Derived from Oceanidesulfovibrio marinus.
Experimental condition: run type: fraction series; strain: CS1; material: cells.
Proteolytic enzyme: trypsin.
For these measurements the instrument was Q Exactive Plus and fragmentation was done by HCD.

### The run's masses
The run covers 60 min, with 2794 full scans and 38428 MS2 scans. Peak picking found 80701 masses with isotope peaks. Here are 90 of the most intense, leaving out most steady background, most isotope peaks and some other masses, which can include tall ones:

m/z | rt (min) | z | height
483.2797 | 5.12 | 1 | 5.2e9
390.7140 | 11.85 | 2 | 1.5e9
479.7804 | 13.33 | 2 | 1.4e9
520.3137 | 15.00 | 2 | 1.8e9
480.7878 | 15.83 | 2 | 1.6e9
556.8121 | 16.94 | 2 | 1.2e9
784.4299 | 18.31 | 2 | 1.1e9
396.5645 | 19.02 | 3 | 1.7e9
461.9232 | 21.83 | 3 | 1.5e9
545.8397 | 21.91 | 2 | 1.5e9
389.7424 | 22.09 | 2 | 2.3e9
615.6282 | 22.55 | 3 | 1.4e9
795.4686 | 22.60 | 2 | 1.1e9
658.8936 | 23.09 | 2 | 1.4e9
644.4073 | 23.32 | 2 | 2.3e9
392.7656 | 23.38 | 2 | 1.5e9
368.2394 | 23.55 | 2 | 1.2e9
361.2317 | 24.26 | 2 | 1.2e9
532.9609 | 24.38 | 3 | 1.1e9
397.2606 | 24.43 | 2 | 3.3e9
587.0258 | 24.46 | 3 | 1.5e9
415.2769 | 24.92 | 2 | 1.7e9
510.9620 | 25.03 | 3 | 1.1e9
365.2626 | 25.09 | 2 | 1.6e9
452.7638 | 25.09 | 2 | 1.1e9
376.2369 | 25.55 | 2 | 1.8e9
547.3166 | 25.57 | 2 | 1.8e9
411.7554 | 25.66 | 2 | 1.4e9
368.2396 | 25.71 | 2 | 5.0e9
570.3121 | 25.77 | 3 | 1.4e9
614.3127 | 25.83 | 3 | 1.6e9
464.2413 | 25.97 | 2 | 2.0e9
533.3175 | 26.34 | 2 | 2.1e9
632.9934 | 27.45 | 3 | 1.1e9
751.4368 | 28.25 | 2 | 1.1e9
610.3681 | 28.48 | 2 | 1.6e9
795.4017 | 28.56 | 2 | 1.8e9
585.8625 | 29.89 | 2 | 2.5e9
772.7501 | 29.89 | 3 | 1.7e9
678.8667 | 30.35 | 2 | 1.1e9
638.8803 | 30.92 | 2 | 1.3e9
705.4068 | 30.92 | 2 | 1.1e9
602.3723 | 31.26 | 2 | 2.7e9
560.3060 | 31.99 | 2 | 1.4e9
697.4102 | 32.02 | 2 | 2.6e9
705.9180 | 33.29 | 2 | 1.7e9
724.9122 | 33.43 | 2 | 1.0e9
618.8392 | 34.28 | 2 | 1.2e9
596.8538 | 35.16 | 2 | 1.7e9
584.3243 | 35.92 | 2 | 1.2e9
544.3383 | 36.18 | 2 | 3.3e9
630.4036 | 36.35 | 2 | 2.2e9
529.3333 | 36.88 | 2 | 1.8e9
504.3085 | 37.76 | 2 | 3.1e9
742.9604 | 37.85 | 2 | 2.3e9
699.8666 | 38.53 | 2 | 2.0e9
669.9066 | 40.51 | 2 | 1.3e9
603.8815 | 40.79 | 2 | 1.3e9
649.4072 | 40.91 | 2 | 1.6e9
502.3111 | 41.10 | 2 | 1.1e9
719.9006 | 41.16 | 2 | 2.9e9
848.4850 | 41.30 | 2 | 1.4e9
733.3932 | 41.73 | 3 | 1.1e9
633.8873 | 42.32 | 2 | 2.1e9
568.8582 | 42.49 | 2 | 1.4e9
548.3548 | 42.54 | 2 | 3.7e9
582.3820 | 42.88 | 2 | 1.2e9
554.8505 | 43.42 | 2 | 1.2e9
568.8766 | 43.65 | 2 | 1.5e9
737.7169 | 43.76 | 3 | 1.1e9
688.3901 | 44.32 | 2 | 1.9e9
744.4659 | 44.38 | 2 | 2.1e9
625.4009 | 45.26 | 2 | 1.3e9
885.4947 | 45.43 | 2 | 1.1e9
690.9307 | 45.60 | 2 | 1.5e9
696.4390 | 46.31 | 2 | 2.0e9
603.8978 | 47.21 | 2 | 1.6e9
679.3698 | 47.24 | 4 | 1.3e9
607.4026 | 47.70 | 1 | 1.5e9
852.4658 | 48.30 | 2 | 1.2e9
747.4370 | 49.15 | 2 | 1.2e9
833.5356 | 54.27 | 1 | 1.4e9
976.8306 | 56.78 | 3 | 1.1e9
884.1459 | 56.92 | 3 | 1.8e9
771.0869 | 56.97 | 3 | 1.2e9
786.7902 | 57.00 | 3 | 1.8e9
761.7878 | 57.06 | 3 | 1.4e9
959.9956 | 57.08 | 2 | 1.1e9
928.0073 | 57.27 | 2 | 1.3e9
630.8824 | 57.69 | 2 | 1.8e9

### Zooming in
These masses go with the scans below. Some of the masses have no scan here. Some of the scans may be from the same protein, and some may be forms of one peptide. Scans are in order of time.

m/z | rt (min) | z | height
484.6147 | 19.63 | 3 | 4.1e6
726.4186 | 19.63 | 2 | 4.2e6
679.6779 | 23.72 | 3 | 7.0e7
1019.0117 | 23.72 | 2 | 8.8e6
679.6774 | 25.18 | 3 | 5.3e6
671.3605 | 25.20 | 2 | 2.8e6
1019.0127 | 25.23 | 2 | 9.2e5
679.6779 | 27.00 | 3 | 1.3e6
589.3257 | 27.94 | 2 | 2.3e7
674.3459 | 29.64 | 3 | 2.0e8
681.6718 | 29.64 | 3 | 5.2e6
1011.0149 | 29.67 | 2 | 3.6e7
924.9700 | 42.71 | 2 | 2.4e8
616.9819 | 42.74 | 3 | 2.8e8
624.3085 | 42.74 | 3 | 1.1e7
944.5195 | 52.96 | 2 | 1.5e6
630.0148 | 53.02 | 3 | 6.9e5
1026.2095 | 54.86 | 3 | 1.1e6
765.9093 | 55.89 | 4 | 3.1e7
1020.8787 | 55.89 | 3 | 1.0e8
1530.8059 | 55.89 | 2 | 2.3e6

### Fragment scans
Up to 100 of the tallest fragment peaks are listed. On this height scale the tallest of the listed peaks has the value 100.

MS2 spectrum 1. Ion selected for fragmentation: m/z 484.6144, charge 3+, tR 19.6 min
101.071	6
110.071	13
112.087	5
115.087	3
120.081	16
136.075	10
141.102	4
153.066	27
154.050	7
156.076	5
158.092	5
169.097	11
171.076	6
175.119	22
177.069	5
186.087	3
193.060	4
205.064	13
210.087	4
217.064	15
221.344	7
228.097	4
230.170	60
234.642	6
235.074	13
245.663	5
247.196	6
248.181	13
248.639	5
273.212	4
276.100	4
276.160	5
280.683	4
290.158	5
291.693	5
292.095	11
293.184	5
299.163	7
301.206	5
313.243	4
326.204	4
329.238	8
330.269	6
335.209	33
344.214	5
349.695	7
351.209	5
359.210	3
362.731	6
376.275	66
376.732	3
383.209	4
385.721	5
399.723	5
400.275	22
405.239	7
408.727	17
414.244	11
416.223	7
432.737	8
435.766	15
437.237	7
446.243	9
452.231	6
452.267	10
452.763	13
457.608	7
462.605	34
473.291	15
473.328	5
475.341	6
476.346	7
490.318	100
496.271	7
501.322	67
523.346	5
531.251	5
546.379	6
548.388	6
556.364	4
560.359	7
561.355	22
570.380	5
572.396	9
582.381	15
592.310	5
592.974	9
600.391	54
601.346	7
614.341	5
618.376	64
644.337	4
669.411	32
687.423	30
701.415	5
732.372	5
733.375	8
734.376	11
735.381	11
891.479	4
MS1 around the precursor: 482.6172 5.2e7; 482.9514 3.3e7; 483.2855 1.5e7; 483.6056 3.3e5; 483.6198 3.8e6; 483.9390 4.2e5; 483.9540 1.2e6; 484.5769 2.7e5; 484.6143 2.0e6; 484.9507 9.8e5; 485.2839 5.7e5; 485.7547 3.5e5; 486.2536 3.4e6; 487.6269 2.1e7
ID: (tmt)-VATVSM(ox)GANK(tmt) (0.99)
Explained peaks: 490.32 -> y2 | 501.32 -> b3 | 376.28 -> y1 | 618.38 -> y4 | 230.17 -> intact tag | 600.39 -> b4 | 669.41 -> b5-H2O | 687.42 -> b5 | 561.36 -> y3 | 400.28 -> b2 | 473.29 -> y2-NH3 | 582.38 -> b4-H2O | 217.06 -> int(SM(ox)-H2O) | 235.07 -> int(SM(ox)) | 205.06 -> int(M(ox)G) | 292.10 -> int(SM(ox)G) | 572.40 -> a4 | 329.24 -> b1 | 601.35 -> y4-NH3 | 158.09 -> int(AN-CO) | 701.42 -> y5-CH4SO | 351.21 -> y5-CH4SO^2 | 177.07 -> int(M(ox)G-CO) | 473.33 -> a3 | 245.66 -> y2^2 | 383.21 -> y5^2 | 891.48 -> b7 | 276.10 -> int(M(ox)GA) | 186.09 -> int(AN)

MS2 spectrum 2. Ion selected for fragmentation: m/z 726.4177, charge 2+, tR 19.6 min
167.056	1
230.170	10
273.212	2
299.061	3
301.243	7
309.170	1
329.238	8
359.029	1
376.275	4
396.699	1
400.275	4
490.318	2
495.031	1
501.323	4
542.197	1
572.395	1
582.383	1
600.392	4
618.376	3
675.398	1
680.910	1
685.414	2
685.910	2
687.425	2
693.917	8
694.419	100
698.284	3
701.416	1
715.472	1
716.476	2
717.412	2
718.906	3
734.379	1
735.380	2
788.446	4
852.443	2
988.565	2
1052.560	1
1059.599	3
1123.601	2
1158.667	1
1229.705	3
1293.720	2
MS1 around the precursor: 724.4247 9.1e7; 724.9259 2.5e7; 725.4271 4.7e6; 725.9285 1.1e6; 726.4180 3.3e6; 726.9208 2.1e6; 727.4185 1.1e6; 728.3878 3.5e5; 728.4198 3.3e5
Same neutral mass as scan 1, in a different charge state and at about the same time. The peaks in common include scan 1's b1, b2, b3, b4, b5, y1, y2 and y4.
ID: (tmt)-VATVSM(ox)GANK(tmt) (0.99)
Explained peaks: 694.42 -> prec-CH4SO^2 | 230.17 -> intact tag | 329.24 -> b1 | 301.24 -> a1 | 501.32 -> b3 | 400.28 -> b2 | 376.28 -> y1 | 788.45 -> y6-CH4SO | 600.39 -> b4 | 1059.60 -> y9-CH4SO | 618.38 -> y4 | 717.41 -> prec-H2O^2 | 852.44 -> y6 | 988.57 -> y8-CH4SO | 687.43 -> b5 | 1123.60 -> y9 | 490.32 -> y2 | 701.42 -> y5-CH4SO | 572.40 -> a4 | 582.38 -> b4-H2O | 1052.56 -> y8

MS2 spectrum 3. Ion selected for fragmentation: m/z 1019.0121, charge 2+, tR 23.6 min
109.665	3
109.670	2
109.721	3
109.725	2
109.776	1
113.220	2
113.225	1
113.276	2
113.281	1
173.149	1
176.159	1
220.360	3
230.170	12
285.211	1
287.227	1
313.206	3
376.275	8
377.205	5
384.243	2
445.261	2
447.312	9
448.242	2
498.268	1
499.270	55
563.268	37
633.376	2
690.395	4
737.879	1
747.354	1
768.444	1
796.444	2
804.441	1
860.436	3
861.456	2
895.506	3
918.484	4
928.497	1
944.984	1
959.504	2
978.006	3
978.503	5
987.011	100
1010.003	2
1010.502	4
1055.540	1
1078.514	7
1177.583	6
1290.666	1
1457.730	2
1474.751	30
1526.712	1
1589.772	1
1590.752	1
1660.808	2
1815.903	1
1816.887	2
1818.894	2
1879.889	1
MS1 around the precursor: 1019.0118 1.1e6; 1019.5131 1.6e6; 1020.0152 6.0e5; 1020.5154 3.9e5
ID: (tmt)-M(ox)ADPSIVC(cam)GGNGGEAK(tmt) (0.99)
Explained peaks: 987.01 -> prec-CH4SO^2 | 499.27 -> b3-CH4SO | 563.27 -> b3 | 1474.75 -> y13 | 230.17 -> intact tag | 447.31 -> y2 | 376.28 -> y1 | 1078.51 -> y9 | 1177.58 -> y10 | 377.21 -> b1 | 918.48 -> y8 | 1010.50 -> prec-NH3^2 | 690.40 -> y5 | 860.44 -> b6 | 895.51 -> b7-CH4SO | 448.24 -> b2 | 796.44 -> b6-CH4SO | 861.46 -> y7 | 959.50 -> b7 | 384.24 -> b2-CH4SO | 1010.00 -> prec-H2O^2 | 1660.81 -> y15 | 1457.73 -> y13-NH3 | 633.38 -> y4 | 1589.77 -> y14 | 737.88 -> y13^2 | 1290.67 -> y11 | 804.44 -> y6 | 1055.54 -> b8-CH4SO | 747.35 -> b5 | 1526.71 -> b14-CH4SO

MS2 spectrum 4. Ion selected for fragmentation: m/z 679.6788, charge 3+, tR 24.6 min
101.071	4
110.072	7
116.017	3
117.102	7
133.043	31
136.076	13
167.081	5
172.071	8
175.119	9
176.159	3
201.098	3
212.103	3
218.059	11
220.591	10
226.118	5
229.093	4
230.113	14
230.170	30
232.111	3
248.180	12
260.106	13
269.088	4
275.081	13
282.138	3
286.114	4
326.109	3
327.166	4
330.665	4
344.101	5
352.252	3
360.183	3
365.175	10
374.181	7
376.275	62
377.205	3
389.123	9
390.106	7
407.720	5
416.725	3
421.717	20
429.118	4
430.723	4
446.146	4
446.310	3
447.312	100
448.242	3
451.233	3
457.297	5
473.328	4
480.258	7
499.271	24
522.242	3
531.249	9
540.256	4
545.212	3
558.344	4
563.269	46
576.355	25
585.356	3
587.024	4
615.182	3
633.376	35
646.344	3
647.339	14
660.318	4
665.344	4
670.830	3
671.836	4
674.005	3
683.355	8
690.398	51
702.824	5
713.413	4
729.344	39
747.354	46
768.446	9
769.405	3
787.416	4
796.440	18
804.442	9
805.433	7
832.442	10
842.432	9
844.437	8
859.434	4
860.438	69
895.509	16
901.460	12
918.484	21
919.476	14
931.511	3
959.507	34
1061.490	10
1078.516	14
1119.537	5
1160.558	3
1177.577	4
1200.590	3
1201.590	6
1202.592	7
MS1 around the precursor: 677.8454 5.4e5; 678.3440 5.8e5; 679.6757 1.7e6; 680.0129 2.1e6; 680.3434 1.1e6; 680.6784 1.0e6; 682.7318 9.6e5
Same neutral mass as scan 3, in a different charge state. Shared peaks include scan 3's y1, y2, y4, y5, y6, y8, y9 and y10.
ID: (tmt)-M(ox)ADPSIVC(cam)GGNGGEAK(tmt) (0.99)
Explained peaks: 447.31 -> y2 | 860.44 -> b6 | 376.28 -> y1 | 690.40 -> y5 | 747.35 -> b5 | 563.27 -> b3 | 729.34 -> b5-H2O | 633.38 -> y4 | 959.51 -> b7 | 133.04 -> C(cam) immonium | 230.17 -> intact tag | 576.36 -> y3 | 499.27 -> b3-CH4SO | 918.48 -> y8 | 796.44 -> b6-CH4SO | 895.51 -> b7-CH4SO | 1078.52 -> y9 | 275.08 -> int(C(cam)GG) | 260.11 -> int(VC(cam)) | 901.46 -> y8-NH3 | 218.06 -> int(C(cam)G) | 1061.49 -> y9-NH3 | 832.44 -> a6 | 531.25 -> y9-NH3^2 | 804.44 -> y6 | 842.43 -> b6-H2O | 389.12 -> int(C(cam)GGN) | 683.36 -> b5-CH4SO | 172.07 -> int(GN) | 844.44 -> y7-NH3 | 1119.54 -> b8 | 286.11 -> int(GGNG) | 787.42 -> y6-NH3 | 660.32 -> b4 | 1177.58 -> y10 | 558.34 -> y3-H2O | 229.09 -> int(GGN) | 931.51 -> a7 | 377.21 -> b1 | 448.24 -> b2 | 674.01 -> prec-NH3^3 | 1160.56 -> y10-NH3 | 451.23 -> y8-NH3^2 | 232.11 -> int(VC(cam)-CO)

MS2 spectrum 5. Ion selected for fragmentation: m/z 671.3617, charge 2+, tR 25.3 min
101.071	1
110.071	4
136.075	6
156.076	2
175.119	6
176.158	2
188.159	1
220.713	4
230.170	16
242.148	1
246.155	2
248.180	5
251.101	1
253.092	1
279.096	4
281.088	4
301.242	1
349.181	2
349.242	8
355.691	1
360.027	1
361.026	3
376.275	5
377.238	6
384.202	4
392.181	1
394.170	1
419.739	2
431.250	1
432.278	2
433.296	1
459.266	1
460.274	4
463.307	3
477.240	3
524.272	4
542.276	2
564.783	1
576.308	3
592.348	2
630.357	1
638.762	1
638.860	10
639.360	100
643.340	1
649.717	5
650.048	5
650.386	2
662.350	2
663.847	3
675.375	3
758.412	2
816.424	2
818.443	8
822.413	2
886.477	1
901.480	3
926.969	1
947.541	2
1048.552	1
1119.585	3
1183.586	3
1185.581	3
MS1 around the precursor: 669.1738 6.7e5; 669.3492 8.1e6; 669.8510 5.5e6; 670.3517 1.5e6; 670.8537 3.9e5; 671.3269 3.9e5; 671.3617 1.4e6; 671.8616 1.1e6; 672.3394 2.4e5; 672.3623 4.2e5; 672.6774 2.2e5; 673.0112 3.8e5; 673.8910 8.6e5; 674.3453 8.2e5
ID: (tmt)-FM(ox)PEESK(tmt) (0.90)
Explained peaks: 639.36 -> prec-CH4SO^2 | 230.17 -> intact tag | 818.44 -> y5 | 349.24 -> a1 | 377.24 -> b1 | 376.28 -> y1 | 460.27 -> b2-CH4SO | 524.27 -> b2 | 901.48 -> y6-CH4SO | 463.31 -> y2 | 592.35 -> y3 | 662.35 -> prec-H2O^2

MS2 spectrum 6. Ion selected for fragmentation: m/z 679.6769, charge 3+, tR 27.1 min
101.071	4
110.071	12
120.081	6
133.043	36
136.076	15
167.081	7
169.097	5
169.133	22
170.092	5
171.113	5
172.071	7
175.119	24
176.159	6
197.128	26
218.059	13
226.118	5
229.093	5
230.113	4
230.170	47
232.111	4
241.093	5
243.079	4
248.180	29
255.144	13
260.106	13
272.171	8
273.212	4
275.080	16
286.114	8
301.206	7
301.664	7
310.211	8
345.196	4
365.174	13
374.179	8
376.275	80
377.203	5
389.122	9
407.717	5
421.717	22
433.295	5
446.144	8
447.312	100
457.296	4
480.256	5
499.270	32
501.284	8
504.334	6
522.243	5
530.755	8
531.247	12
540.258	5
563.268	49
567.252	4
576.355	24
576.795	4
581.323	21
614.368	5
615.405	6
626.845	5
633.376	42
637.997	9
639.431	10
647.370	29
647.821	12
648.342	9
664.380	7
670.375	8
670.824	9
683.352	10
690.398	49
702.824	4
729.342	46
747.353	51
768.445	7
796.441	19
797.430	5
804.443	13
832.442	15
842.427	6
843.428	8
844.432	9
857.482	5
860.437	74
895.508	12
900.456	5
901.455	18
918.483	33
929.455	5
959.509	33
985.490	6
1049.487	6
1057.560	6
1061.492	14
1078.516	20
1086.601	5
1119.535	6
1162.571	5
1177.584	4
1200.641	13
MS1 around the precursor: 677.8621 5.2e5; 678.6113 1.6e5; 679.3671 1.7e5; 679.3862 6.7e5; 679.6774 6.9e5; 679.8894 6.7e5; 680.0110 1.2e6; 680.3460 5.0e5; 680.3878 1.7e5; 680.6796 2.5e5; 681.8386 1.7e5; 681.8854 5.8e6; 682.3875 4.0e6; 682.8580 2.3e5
Same neutral mass as scan 3, in a different charge state, but 3 min later. Shared peaks include scan 3's y1, y2, y4, y5, y6, y8, y9 and y10.
ID: (tmt)-M(ox)ADPSIVC(cam)GGNGGEAK(tmt) (0.99)
Explained peaks: 447.31 -> y2 | 376.28 -> y1 | 860.44 -> b6 | 747.35 -> b5 | 563.27 -> b3 | 690.40 -> y5 | 230.17 -> intact tag | 729.34 -> b5-H2O | 633.38 -> y4 | 133.04 -> C(cam) immonium | 918.48 -> y8 | 959.51 -> b7 | 499.27 -> b3-CH4SO | 576.36 -> y3 | 1078.52 -> y9 | 796.44 -> b6-CH4SO | 901.46 -> y8-NH3 | 275.08 -> int(C(cam)GG) | 832.44 -> a6 | 1061.49 -> y9-NH3 | 804.44 -> y6 | 260.11 -> int(VC(cam)) | 218.06 -> int(C(cam)G) | 531.25 -> y9-NH3^2 | 895.51 -> b7-CH4SO | 683.35 -> b5-CH4SO | 844.43 -> y7-NH3 | 389.12 -> int(C(cam)GGN) | 530.76 -> y9-H2O^2 | 286.11 -> int(GGNG) | 172.07 -> int(GN) | 1119.54 -> b8 | 842.43 -> b6-H2O | 229.09 -> int(GGN) | 377.20 -> b1 | 1177.58 -> y10 | 232.11 -> int(VC(cam)-CO)

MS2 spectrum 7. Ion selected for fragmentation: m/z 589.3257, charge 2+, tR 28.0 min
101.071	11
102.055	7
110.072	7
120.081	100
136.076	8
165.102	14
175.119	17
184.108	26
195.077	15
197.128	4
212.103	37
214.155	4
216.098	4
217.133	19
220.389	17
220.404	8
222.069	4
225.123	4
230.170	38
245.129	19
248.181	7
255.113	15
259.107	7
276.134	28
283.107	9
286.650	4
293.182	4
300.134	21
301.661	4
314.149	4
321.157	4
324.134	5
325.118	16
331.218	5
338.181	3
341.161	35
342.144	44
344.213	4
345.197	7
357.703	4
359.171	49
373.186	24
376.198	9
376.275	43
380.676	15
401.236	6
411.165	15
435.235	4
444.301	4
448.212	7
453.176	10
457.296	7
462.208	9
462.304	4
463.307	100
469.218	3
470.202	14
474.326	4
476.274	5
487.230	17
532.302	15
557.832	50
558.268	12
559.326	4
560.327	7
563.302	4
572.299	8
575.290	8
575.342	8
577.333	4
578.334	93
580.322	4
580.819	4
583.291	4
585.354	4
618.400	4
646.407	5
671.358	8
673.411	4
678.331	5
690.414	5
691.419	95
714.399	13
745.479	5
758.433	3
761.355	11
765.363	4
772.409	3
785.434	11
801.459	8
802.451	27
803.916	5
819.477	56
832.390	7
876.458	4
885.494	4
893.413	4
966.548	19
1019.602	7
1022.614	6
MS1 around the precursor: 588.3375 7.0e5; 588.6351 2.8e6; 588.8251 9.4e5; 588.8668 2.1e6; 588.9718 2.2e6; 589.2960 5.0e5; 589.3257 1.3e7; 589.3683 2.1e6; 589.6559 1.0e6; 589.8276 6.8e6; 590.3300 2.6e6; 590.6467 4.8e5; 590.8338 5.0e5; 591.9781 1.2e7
ID: NPFQLDSK(tmt) (0.99)
Explained peaks: 120.08 -> F immonium | 463.31 -> y2 | 691.42 -> y4 | 578.33 -> y3 | 819.48 -> y5 | 359.17 -> b3 | 342.14 -> b3-NH3 | 376.28 -> y1 | 230.17 -> intact tag | 212.10 -> b2 | 341.16 -> b3-H2O | 276.13 -> int(FQ) | 802.45 -> y5-NH3 | 184.11 -> a2 | 373.19 -> int(PFQ) | 966.55 -> y6 | 217.13 -> int(PF-CO) | 245.13 -> int(PF) | 487.23 -> b4 | 195.08 -> b2-NH3 | 532.30 -> y7^2 | 470.20 -> b4-NH3 | 101.07 -> Q immonium | 801.46 -> y5-H2O | 560.33 -> y3-H2O | 401.24 -> y5-H2O^2 | 673.41 -> y4-H2O | 580.82 -> prec-H2O^2 M+1 | 580.32 -> prec-H2O^2 | 583.29 -> b5-NH3 | 469.22 -> b4-H2O

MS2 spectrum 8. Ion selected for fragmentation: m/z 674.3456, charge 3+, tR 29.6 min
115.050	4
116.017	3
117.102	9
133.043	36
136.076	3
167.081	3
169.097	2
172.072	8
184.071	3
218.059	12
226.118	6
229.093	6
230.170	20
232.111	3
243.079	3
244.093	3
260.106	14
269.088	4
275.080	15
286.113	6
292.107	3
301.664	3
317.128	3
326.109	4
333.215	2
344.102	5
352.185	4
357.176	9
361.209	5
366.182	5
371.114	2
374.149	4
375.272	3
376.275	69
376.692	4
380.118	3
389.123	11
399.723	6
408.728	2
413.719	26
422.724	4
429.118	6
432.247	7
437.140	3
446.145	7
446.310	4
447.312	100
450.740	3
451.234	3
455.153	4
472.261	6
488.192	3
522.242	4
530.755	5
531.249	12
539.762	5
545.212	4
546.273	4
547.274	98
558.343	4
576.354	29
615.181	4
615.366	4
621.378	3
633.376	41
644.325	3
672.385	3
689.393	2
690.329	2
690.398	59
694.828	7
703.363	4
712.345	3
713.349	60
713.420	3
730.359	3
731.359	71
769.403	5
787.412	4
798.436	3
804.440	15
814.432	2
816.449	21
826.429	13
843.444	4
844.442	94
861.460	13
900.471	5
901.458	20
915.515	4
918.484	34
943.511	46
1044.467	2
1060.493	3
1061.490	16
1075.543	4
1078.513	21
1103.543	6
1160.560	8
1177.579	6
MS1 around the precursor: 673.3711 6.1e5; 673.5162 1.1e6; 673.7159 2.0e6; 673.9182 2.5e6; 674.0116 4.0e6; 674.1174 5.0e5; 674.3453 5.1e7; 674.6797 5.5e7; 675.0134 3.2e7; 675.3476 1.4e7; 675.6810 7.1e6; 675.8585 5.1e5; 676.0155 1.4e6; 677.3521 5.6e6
Compared with scan 6, the neutral mass is about 15.99 Da lighter. Recurring here: scan 6's y2, y3, y4, y5, y6, y8, y9 and y10. Moved by the same mass: scan 6's b1 to 361.21, b3 to 547.27, b5 to 731.36, b6 to 844.44, b7 to 943.51.
ID: (tmt)-MADPSIVC(cam)GGNGGEAK(tmt) (0.99)
Explained peaks: 447.31 -> y2 | 547.27 -> b3 | 844.44 -> b6 | 731.36 -> b5 | 376.28 -> y1 | 713.35 -> b5-H2O | 690.40 -> y5 | 943.51 -> b7 | 633.38 -> y4 | 133.04 -> C(cam) immonium | 918.48 -> y8 | 576.35 -> y3 | 816.45 -> a6 | 1078.51 -> y9 | 901.46 -> y8-NH3 | 230.17 -> intact tag | 1061.49 -> y9-NH3 | 275.08 -> int(C(cam)GG) | 804.44 -> y6 | 260.11 -> int(VC(cam)) | 826.43 -> b6-H2O | 861.46 -> y7 | 531.25 -> y9-NH3^2 | 218.06 -> int(C(cam)G) | 389.12 -> int(C(cam)GGN) | 1160.56 -> b9 | 172.07 -> int(GN) | 432.25 -> b2 | 1103.54 -> b8 | 286.11 -> int(GGNG) | 1177.58 -> y10 | 229.09 -> int(GGN) | 539.76 -> y9^2 | 530.76 -> y9-H2O^2 | 361.21 -> b1 | 900.47 -> y8-H2O | 787.41 -> y6-NH3 | 422.72 -> y7-NH3^2 | 915.52 -> a7 | 558.34 -> y3-H2O | 843.44 -> y7-H2O | 115.05 -> int(GG) | 703.36 -> a5 | 374.15 -> int(VC(cam)GG) | 1075.54 -> a8 | 615.37 -> y4-H2O | 450.74 -> y8-H2O^2 | 1060.49 -> y9-H2O | 644.33 -> b4 | 672.39 -> y5-H2O | 232.11 -> int(VC(cam)-CO) | 317.13 -> int(VC(cam)G) | 451.23 -> y8-NH3^2 | 244.09 -> int(GGE) | 333.22 -> a1

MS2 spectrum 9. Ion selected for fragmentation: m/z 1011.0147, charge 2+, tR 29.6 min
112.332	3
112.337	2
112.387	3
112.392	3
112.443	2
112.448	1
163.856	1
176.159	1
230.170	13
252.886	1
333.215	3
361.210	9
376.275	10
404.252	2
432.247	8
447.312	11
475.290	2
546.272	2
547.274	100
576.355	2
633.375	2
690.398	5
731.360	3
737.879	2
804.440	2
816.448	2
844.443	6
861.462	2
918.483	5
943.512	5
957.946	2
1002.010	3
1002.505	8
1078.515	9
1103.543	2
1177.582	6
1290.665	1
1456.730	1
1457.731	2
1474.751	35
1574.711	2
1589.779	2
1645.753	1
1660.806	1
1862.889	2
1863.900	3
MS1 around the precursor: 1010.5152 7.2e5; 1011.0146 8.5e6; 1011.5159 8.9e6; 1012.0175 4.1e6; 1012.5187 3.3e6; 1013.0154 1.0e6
The same neutral mass as scan 8, in a different charge state and at about the same time. Recurring here: that scan's y3, y4, y5, y6, y7, y8, y9 and y10.
ID: (tmt)-MADPSIVC(cam)GGNGGEAK(tmt) (0.99)
Explained peaks: 547.27 -> b3 | 1474.75 -> y13 | 230.17 -> intact tag | 447.31 -> y2 | 376.28 -> y1 | 1078.52 -> y9 | 361.21 -> b1 | 432.25 -> b2 | 1002.51 -> prec-NH3^2 | 1177.58 -> y10 | 844.44 -> b6 | 918.48 -> y8 | 943.51 -> b7 | 690.40 -> y5 | 1002.01 -> prec-H2O^2 | 731.36 -> b5 | 333.22 -> a1 | 1574.71 -> b14 | 1589.78 -> y14 | 804.44 -> y6 | 861.46 -> y7 | 1457.73 -> y13-NH3 | 633.38 -> y4 | 816.45 -> a6 | 737.88 -> y13^2 | 404.25 -> a2 | 1103.54 -> b8 | 576.36 -> y3 | 1660.81 -> y15 | 1290.67 -> y11 | 1645.75 -> b15 | 1456.73 -> y13-H2O

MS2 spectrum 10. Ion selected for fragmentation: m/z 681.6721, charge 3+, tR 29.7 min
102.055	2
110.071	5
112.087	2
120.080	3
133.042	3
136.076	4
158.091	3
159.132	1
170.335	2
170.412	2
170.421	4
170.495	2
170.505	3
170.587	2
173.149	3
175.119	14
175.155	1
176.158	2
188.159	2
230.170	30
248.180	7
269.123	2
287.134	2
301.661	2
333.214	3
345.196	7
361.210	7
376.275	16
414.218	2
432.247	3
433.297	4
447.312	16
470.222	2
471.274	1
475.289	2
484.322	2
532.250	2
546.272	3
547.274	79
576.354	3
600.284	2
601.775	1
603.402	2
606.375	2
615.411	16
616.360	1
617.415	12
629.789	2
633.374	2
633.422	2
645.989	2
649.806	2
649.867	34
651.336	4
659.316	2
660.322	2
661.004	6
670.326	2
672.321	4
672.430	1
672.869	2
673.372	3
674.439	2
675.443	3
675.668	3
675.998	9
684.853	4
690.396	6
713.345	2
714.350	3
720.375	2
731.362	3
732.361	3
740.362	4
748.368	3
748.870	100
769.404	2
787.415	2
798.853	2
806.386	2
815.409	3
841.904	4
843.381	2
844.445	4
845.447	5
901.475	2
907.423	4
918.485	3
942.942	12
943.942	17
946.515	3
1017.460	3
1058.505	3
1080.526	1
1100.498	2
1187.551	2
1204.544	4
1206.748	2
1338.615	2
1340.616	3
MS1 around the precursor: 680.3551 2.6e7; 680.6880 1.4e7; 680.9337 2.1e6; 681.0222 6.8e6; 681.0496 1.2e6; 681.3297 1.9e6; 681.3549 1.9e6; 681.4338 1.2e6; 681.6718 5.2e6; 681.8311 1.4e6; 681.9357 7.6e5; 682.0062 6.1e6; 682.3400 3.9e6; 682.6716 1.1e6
ID: no reliable match

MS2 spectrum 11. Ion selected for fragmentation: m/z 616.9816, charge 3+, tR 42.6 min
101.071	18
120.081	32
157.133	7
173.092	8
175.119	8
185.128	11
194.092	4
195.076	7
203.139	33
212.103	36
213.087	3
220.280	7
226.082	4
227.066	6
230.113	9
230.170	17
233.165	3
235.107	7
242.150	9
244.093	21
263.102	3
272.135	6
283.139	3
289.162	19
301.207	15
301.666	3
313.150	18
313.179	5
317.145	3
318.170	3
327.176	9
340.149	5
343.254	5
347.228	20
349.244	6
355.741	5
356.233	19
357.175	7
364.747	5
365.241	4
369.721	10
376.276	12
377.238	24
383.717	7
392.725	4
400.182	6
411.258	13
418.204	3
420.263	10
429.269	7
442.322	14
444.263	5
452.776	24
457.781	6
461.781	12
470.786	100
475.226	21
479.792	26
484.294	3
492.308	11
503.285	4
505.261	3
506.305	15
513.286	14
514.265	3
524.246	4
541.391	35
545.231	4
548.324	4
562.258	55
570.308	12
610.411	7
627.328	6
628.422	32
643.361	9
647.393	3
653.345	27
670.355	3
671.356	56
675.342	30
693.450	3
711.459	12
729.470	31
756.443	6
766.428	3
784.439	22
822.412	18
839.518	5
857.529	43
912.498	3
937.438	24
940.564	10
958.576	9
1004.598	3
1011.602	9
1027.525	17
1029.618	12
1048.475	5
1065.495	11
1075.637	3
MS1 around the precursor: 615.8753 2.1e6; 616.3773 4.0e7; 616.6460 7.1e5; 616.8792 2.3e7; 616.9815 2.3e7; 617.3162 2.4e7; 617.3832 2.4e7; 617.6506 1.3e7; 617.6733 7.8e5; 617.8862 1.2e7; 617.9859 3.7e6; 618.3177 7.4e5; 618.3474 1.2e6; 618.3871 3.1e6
ID: (tmt)-APDGTLQDFLSGENR (0.99)
Explained peaks: 671.36 -> b5 | 562.26 -> y5 | 120.08 -> F immonium | 675.34 -> y6 | 653.35 -> b5-H2O | 937.44 -> y8 | 784.44 -> b6 | 475.23 -> y4 | 289.16 -> y2 | 822.41 -> y7 | 101.07 -> Q immonium | 1027.53 -> b8 | 230.17 -> intact tag | 301.21 -> b1 | 513.29 -> b3 | 570.31 -> b4 | 1065.50 -> y9 | 643.36 -> a5 | 175.12 -> y1 | 357.18 -> int(LQD) | 272.14 -> y2-NH3 | 756.44 -> a6 | 1048.48 -> y9-NH3 | 524.25 -> y9-H2O^2 | 545.23 -> y5-NH3 | 766.43 -> b6-H2O | 912.50 -> b7 | 418.20 -> y3

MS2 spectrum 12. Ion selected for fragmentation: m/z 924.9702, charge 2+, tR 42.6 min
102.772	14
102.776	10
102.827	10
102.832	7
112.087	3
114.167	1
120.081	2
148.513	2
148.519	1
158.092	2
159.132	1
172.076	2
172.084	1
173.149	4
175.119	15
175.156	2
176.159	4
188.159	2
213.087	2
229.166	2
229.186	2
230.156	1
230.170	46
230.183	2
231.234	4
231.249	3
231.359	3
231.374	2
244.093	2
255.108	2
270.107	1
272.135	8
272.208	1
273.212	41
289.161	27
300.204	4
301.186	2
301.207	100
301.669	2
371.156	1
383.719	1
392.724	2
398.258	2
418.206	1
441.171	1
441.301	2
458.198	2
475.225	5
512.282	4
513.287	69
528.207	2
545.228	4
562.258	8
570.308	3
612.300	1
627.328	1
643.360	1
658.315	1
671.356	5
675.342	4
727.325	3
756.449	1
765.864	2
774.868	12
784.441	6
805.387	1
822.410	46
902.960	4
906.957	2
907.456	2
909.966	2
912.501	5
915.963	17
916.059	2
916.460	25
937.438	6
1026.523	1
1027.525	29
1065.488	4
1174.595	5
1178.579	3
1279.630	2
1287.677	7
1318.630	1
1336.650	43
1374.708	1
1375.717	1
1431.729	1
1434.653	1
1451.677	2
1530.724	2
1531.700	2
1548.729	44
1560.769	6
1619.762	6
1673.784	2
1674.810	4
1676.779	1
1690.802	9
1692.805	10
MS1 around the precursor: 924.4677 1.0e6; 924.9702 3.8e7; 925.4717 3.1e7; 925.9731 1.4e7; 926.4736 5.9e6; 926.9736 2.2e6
The same neutral mass as scan 11, at another charge and at about the same time. Shared peaks include scan 11's y2, y3, y4, y5, y6, y7, y8 and y9.
ID: (tmt)-APDGTLQDFLSGENR (0.99)
Explained peaks: 301.21 -> b1 | 513.29 -> b3 | 230.17 -> intact tag | 822.41 -> y7 | 1548.73 -> y14 | 1336.65 -> y12 | 273.21 -> a1 | 1027.53 -> b8 | 289.16 -> y2 | 916.46 -> prec-NH3^2 | 915.96 -> prec-H2O^2 | 175.12 -> y1 | 774.87 -> y14^2 | 272.14 -> y2-NH3 | 562.26 -> y5 | 1287.68 -> b10 | 784.44 -> b6 | 937.44 -> y8 | 1560.77 -> b13 | 475.23 -> y4 | 912.50 -> b7 | 671.36 -> b5 | 1174.60 -> b9 | 1674.81 -> b14 | 675.34 -> y6 | 545.23 -> y5-NH3 | 1065.49 -> y9 | 1178.58 -> y10 | 570.31 -> b4 | 112.09 -> R-NH3 immonium | 1279.63 -> y11 | 120.08 -> F immonium | 765.86 -> y14-H2O^2 | 458.20 -> y4-NH3 | 1531.70 -> y14-NH3 | 158.09 -> y1-NH3 | 1451.68 -> y13 | 244.09 -> int(QD) | 1530.72 -> y14-H2O | 398.26 -> b2 | 213.09 -> int(PD) | 805.39 -> y7-NH3 | 1375.72 -> b11 M+1 | 756.45 -> a6 | 1318.63 -> y12-H2O | 643.36 -> a5 | 1434.65 -> y13-NH3 | 1374.71 -> b11 | 612.30 -> int(PDGTLQ) | 658.32 -> y6-NH3 | 1431.73 -> b12 | 270.11 -> int(PDG) | 418.21 -> y3 | 371.16 -> int(PDGT)

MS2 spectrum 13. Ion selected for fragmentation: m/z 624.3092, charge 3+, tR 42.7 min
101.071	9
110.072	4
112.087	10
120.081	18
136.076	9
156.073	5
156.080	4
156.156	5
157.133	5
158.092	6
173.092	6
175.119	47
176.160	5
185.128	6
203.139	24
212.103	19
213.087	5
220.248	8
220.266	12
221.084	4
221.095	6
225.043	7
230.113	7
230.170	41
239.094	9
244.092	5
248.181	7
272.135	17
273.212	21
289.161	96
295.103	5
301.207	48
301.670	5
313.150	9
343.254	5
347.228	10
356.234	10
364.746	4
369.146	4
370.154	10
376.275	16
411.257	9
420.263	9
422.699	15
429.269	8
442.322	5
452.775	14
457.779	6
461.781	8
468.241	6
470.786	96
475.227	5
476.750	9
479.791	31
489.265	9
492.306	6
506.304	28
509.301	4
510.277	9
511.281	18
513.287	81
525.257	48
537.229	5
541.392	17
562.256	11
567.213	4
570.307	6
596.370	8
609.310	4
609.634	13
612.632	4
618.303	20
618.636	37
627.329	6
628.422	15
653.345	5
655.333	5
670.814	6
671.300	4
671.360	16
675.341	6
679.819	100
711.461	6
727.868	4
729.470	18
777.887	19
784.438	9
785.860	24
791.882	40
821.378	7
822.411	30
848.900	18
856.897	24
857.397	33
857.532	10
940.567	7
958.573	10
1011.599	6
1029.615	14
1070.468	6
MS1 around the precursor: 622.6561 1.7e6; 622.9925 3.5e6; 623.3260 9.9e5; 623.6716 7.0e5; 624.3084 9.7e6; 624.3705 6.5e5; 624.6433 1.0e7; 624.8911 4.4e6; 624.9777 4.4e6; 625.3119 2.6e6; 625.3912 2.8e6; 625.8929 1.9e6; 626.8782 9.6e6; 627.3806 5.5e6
Compared with scan 12, this peptide measures about 21.98 Da heavier. The peaks in common include that scan's b5, b6, y1, y2, y4, y5, y6 and y7. Moved by the same mass, divided by the ion's charge: that scan's y14^2 to 785.86.
ID: (tmt)-APDGTLQDFLSGENR with a sodium ion in place of a proton (+21.982 Da) (unlocalised) (0.90)
Explained peaks: 679.82 -> y12^2 | 289.16 -> y2 | 513.29 -> b3 | 301.21 -> b1 | 175.12 -> y1 | 230.17 -> intact tag | 618.64 -> prec-NH3^3 | 822.41 -> y7 | 785.86 -> y14^2 | 273.21 -> a1 | 618.30 -> prec-H2O^3 | 120.08 -> F immonium | 272.14 -> y2-NH3 | 671.36 -> b5 | 562.26 -> y5 | 112.09 -> R-NH3 immonium | 101.07 -> Q immonium | 784.44 -> b6 | 158.09 -> y1-NH3 | 670.81 -> y12-H2O^2 | 675.34 -> y6 | 570.31 -> b4 | 653.35 -> b5-H2O | 475.23 -> y4 | 671.30 -> y12-NH3^2

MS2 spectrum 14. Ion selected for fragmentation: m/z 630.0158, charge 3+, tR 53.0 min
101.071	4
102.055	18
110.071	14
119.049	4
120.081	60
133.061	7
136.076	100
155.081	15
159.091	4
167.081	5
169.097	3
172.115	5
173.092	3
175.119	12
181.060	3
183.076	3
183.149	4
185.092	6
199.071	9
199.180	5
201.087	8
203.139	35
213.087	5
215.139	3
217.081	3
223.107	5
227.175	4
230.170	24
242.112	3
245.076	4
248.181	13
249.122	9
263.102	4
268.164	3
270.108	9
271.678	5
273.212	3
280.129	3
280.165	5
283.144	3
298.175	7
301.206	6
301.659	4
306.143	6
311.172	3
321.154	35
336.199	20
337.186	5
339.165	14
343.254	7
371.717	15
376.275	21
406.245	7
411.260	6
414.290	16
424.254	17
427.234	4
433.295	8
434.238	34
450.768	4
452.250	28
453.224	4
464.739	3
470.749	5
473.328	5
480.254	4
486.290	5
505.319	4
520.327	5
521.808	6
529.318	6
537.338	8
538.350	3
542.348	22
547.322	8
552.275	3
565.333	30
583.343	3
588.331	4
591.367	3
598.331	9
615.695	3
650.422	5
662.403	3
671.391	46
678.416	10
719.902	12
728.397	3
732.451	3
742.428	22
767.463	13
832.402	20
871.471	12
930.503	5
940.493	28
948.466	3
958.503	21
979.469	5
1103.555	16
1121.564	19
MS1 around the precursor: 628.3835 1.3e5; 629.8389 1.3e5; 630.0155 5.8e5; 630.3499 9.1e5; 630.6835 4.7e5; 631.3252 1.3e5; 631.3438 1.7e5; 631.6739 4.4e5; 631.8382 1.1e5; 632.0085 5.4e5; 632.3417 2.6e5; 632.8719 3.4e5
ID: (tmt)-AIQEAESYPGPSLIIA (0.99)
Explained peaks: 136.08 -> Y immonium | 671.39 -> b4 | 203.14 -> y2 | 565.33 -> int(PGPSLI) | 940.49 -> b7-H2O | 452.25 -> int(PGPSL) | 230.17 -> intact tag | 742.43 -> b5 | 542.35 -> b3 | 958.50 -> b7 | 1121.56 -> b8 | 102.06 -> E immonium | 1103.56 -> b8-H2O | 414.29 -> b2 | 339.17 -> int(PGPS) | 767.46 -> y8 | 871.47 -> b6 | 298.18 -> int(PSL) | 301.21 -> b1 | 411.26 -> int(PSLI) | 280.17 -> int(PSL-H2O) | 930.50 -> a7 | 101.07 -> Q immonium | 242.11 -> int(GPS) | 273.21 -> a1

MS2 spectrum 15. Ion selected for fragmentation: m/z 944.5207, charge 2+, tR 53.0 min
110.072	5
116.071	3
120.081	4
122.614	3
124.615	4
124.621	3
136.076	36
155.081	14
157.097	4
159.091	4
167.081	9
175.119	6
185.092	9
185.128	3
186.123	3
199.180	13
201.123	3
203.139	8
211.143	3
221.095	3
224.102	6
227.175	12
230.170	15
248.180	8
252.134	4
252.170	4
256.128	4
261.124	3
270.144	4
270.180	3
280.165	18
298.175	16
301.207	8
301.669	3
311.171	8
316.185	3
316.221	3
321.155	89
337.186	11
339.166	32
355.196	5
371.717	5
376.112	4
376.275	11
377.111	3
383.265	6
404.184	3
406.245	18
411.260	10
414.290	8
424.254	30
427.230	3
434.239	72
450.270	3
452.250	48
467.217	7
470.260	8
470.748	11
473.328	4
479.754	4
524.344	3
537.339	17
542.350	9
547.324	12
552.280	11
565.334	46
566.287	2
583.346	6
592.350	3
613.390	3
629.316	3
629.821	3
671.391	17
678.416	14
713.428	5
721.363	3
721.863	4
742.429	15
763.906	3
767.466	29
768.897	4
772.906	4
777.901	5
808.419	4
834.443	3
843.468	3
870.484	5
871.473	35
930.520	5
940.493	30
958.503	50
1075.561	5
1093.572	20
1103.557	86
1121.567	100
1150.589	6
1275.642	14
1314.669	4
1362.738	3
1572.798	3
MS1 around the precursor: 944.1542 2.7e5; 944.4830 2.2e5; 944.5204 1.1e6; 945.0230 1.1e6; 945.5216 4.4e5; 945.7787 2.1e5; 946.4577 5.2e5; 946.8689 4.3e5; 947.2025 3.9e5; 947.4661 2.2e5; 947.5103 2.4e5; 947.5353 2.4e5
Same neutral mass as scan 14, at another charge and at about the same time. Shared peaks include that scan's b3, b4, b5, b6, b7, b8, y2 and y8.
ID: (tmt)-AIQEAESYPGPSLIIA (0.99)
Explained peaks: 1121.57 -> b8 | 1103.56 -> b8-H2O | 958.50 -> b7 | 452.25 -> int(PGPSL) | 565.33 -> int(PGPSLI) | 136.08 -> Y immonium | 871.47 -> b6 | 339.17 -> int(PGPS) | 940.49 -> b7-H2O | 767.47 -> y8 | 1093.57 -> a8 | 280.17 -> int(PSL-H2O) | 671.39 -> b4 | 298.18 -> int(PSL) | 230.17 -> intact tag | 742.43 -> b5 | 1275.64 -> b10 | 411.26 -> int(PSLI) | 542.35 -> b3 | 301.21 -> b1 | 414.29 -> b2 | 203.14 -> y2 | 930.52 -> y9 | 355.20 -> int(GPSL) | 252.13 -> int(PGP) | 613.39 -> y6 | 524.34 -> b3-H2O | 316.22 -> y3 | 185.13 -> y2-H2O | 1572.80 -> b13

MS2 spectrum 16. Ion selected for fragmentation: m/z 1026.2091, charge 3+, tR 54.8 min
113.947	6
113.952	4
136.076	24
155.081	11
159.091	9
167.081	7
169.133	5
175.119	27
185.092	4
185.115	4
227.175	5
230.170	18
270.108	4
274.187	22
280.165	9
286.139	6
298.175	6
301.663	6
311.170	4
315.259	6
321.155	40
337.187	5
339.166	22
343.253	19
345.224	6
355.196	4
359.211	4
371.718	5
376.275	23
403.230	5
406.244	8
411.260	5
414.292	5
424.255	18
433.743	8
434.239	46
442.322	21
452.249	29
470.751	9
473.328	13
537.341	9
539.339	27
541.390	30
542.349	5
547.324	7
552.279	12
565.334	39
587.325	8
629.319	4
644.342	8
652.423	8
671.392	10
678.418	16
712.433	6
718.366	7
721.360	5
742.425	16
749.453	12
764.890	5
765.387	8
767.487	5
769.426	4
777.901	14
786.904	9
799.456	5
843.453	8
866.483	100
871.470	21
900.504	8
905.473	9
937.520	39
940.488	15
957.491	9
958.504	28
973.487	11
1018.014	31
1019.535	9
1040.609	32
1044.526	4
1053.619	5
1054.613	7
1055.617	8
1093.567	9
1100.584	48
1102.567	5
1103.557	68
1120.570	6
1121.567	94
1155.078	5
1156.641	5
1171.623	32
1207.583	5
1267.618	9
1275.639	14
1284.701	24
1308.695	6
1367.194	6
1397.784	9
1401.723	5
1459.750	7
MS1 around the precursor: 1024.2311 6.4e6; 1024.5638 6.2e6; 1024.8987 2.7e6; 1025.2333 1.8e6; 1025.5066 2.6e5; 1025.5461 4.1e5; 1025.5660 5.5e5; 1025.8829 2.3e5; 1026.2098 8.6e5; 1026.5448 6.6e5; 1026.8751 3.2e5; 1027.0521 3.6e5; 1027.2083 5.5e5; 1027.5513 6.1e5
Relative to scan 15, this peptide measures about 1188.58 Da heavier. Recurring here: that scan's b2, b3, b4, b5, b6, b7, b8 and b10.
ID: (tmt)-AIQEAESYPGPSLIIAYAP(ox)C(cam)INQGIR (0.70)
Explained peaks: 1121.57 -> b8 | 565.33 -> int(PGPSLI) | 452.25 -> int(PGPSL) | 958.50 -> b7 | 175.12 -> y1 | 136.08 -> Y immonium | 339.17 -> int(PGPS) | 871.47 -> b6 | 230.17 -> intact tag | 742.43 -> b5 | 940.49 -> b7-H2O | 1275.64 -> b10 | 973.49 -> y8 | 671.39 -> b4 | 280.17 -> int(PSL-H2O) | 1093.57 -> a8 | 587.33 -> y5 | 298.18 -> int(PSL) | 345.22 -> y3 | 1207.58 -> y10 | 411.26 -> int(PSLI) | 414.29 -> b2 | 542.35 -> b3 | 355.20 -> int(GPSL) | 1044.53 -> y9

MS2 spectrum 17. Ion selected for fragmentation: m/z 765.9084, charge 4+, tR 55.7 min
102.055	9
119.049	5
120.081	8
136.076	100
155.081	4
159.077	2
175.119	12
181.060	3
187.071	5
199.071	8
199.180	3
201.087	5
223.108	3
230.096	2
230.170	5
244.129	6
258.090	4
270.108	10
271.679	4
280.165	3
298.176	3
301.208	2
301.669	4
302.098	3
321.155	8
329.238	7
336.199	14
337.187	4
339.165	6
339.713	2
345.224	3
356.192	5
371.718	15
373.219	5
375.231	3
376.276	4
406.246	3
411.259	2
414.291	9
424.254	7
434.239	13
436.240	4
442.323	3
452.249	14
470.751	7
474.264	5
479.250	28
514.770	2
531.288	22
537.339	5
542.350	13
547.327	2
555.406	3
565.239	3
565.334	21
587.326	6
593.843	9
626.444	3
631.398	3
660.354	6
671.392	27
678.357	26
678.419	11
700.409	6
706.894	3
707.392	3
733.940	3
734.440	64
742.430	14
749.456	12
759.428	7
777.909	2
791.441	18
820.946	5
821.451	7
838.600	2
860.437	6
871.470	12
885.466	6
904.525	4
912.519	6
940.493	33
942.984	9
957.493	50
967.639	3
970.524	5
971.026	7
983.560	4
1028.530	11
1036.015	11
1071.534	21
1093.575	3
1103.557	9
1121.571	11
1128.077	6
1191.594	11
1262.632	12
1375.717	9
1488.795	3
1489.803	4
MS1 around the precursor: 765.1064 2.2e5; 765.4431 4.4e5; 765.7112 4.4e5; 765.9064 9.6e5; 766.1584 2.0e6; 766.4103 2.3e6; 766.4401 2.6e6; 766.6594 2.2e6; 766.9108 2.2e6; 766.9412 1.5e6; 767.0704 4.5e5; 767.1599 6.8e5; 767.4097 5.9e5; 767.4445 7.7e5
Compared with scan 15, the neutral mass is about 1172.58 Da heavier. Shared peaks include that scan's b1, b2, b3, b4, b5, b6 and b8. Shifted by that mass: that scan's y2 to 1375.72 (y12 here), y3 to 1488.80 (y13 here).
ID: (tmt)-AIQEAESYPGPSLIIAYAPC(cam)INQGIR (0.99)
Explained peaks: 136.08 -> Y immonium | 957.49 -> y8 | 940.49 -> b7-H2O | 479.25 -> y8^2 | 671.39 -> b4 | 565.33 -> int(PGPSLI) | 742.43 -> b5 | 452.25 -> int(PGPSL) | 542.35 -> b3 | 1262.63 -> y11 | 175.12 -> y1 | 871.47 -> b6 | 1121.57 -> b8 | 1191.59 -> y10 | 1028.53 -> y9 | 414.29 -> b2 | 102.06 -> E immonium | 1375.72 -> y12 | 1103.56 -> b8-H2O | 971.03 -> y18^2 M+1 | 860.44 -> y7 | 587.33 -> y5 | 700.41 -> y6 | 339.17 -> int(PGPS) | 201.09 -> int(EA) | 230.17 -> intact tag | 356.19 -> int(INQ) | 970.52 -> y18^2 | 258.09 -> int(PC(cam)) | 155.08 -> int(PG) | 1489.80 -> y13 M+1 | 298.18 -> int(PSL) | 1488.80 -> y13 | 345.22 -> y3 | 280.17 -> int(PSL-H2O) | 1093.58 -> a8 | 301.21 -> b1 | 411.26 -> int(PSLI) | 230.10 -> int(PC(cam)-CO) | 514.77 -> y9^2

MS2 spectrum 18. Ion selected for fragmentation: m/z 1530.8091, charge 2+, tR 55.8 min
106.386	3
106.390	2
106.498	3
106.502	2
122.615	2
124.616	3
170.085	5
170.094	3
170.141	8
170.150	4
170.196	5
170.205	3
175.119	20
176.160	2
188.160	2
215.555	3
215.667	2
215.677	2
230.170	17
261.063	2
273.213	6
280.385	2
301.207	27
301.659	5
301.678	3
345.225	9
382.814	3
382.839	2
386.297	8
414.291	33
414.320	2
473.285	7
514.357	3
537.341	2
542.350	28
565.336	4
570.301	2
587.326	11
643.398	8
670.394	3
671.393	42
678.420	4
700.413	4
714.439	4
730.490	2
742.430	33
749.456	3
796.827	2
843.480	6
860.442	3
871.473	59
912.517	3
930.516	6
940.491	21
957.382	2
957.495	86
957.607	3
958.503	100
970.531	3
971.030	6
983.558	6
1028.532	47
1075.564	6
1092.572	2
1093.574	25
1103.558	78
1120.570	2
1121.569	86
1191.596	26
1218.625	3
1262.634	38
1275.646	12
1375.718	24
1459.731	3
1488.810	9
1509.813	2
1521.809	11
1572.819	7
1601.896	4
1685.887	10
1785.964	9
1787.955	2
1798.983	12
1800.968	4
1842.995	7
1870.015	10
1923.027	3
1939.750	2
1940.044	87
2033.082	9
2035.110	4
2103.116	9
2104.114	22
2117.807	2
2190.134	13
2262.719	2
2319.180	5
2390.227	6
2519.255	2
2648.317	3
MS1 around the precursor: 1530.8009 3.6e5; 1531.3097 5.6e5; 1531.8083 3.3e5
Same neutral mass as scan 17, in a different charge state and at about the same time. Shared peaks include that scan's y7, y8, y9, y10, y11, y12, y13 and y18^2.
ID: (tmt)-AIQEAESYPGPSLIIAYAPC(cam)INQGIR (0.99)
Explained peaks: 958.50 -> b7 | 1940.04 -> y18 | 957.50 -> y8 | 1121.57 -> b8 | 1103.56 -> b8-H2O | 871.47 -> b6 | 1028.53 -> y9 | 671.39 -> b4 | 1262.63 -> y11 | 742.43 -> b5 | 414.29 -> b2 | 542.35 -> b3 | 301.21 -> b1 | 1191.60 -> y10 | 1093.57 -> a8 | 1375.72 -> y12 | 2104.11 -> b18 | 940.49 -> b7-H2O | 175.12 -> y1 | 230.17 -> intact tag | 2190.13 -> y20 | 1798.98 -> b15 | 1275.65 -> b10 | 587.33 -> y5 | 1521.81 -> prec-H2O^2 | 1870.02 -> b16 | 1685.89 -> b14 | 345.23 -> y3 | 2033.08 -> b17 | 1488.81 -> y13 | 2103.12 -> y19 | 1785.96 -> y16 | 386.30 -> a2 | 643.40 -> a4 | 473.29 -> y4 | 1843.00 -> y17 | 1572.82 -> b13 | 843.48 -> a6 | 2390.23 -> y22 | 971.03 -> y18^2 M+1 | 273.21 -> a1 | 930.52 -> a7 | 2319.18 -> y21 | 1601.90 -> y14 | 565.34 -> int(PGPSLI) | 700.41 -> y6 | 714.44 -> a5 | 1218.63 -> b9 | 1923.03 -> y18-NH3 | 970.53 -> y18^2 | 514.36 -> a3 | 860.44 -> y7 | 1459.73 -> b12 | 2519.26 -> y23 | 570.30 -> y5-NH3

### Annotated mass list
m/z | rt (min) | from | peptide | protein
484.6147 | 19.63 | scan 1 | (tmt)-VATVSM(ox)GANK(tmt) | nifJ
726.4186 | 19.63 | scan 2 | (tmt)-VATVSM(ox)GANK(tmt) | nifJ
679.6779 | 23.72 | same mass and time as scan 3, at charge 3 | (tmt)-M(ox)ADPSIVC(cam)GGNGGEAK(tmt) | nifJ
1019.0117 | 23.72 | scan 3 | (tmt)-M(ox)ADPSIVC(cam)GGNGGEAK(tmt) | nifJ
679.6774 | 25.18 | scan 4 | (tmt)-M(ox)ADPSIVC(cam)GGNGGEAK(tmt) | nifJ
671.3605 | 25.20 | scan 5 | (tmt)-FM(ox)PEESK(tmt) | nifJ
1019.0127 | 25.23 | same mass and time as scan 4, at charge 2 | (tmt)-M(ox)ADPSIVC(cam)GGNGGEAK(tmt) | nifJ
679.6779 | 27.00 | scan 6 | (tmt)-M(ox)ADPSIVC(cam)GGNGGEAK(tmt) | nifJ
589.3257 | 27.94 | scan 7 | NPFQLDSK(tmt) | nifJ
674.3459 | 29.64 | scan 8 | (tmt)-MADPSIVC(cam)GGNGGEAK(tmt) | nifJ
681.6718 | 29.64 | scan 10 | not assigned | -
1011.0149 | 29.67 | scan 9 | (tmt)-MADPSIVC(cam)GGNGGEAK(tmt) | nifJ
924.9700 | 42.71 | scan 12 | (tmt)-APDGTLQDFLSGENR | nifJ
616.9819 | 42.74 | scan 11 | (tmt)-APDGTLQDFLSGENR | nifJ
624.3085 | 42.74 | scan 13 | (tmt)-APDGTLQDFLSGENR + a sodium ion in place of a proton (+21.982 Da) (site open) | nifJ
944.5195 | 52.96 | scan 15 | (tmt)-AIQEAESYPGPSLIIA | nifJ
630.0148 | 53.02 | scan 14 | (tmt)-AIQEAESYPGPSLIIA | nifJ
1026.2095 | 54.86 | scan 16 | (tmt)-AIQEAESYPGPSLIIAYAP(ox)C(cam)INQGIR (uncertain) | nifJ, if the peptide is right
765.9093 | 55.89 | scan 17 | (tmt)-AIQEAESYPGPSLIIAYAPC(cam)INQGIR | nifJ
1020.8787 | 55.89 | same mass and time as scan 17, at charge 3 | (tmt)-AIQEAESYPGPSLIIAYAPC(cam)INQGIR | nifJ
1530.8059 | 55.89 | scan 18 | (tmt)-AIQEAESYPGPSLIIAYAPC(cam)INQGIR | nifJ

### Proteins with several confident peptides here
- Scans 1, 2, 3, 4, 5, 6, 7, 8, 9, 11, 12, 13, 14, 15, 17 and 18: 7 peptides of Pyruvate:ferredoxin oxidoreductase (nifJ, A0ABX6NC80). These scans cover residues 1041-1050, 1056-1081, 1115-1137, 1144-1150 and 1170-1185 of its 1219 residues. Scan 16 may belong here too.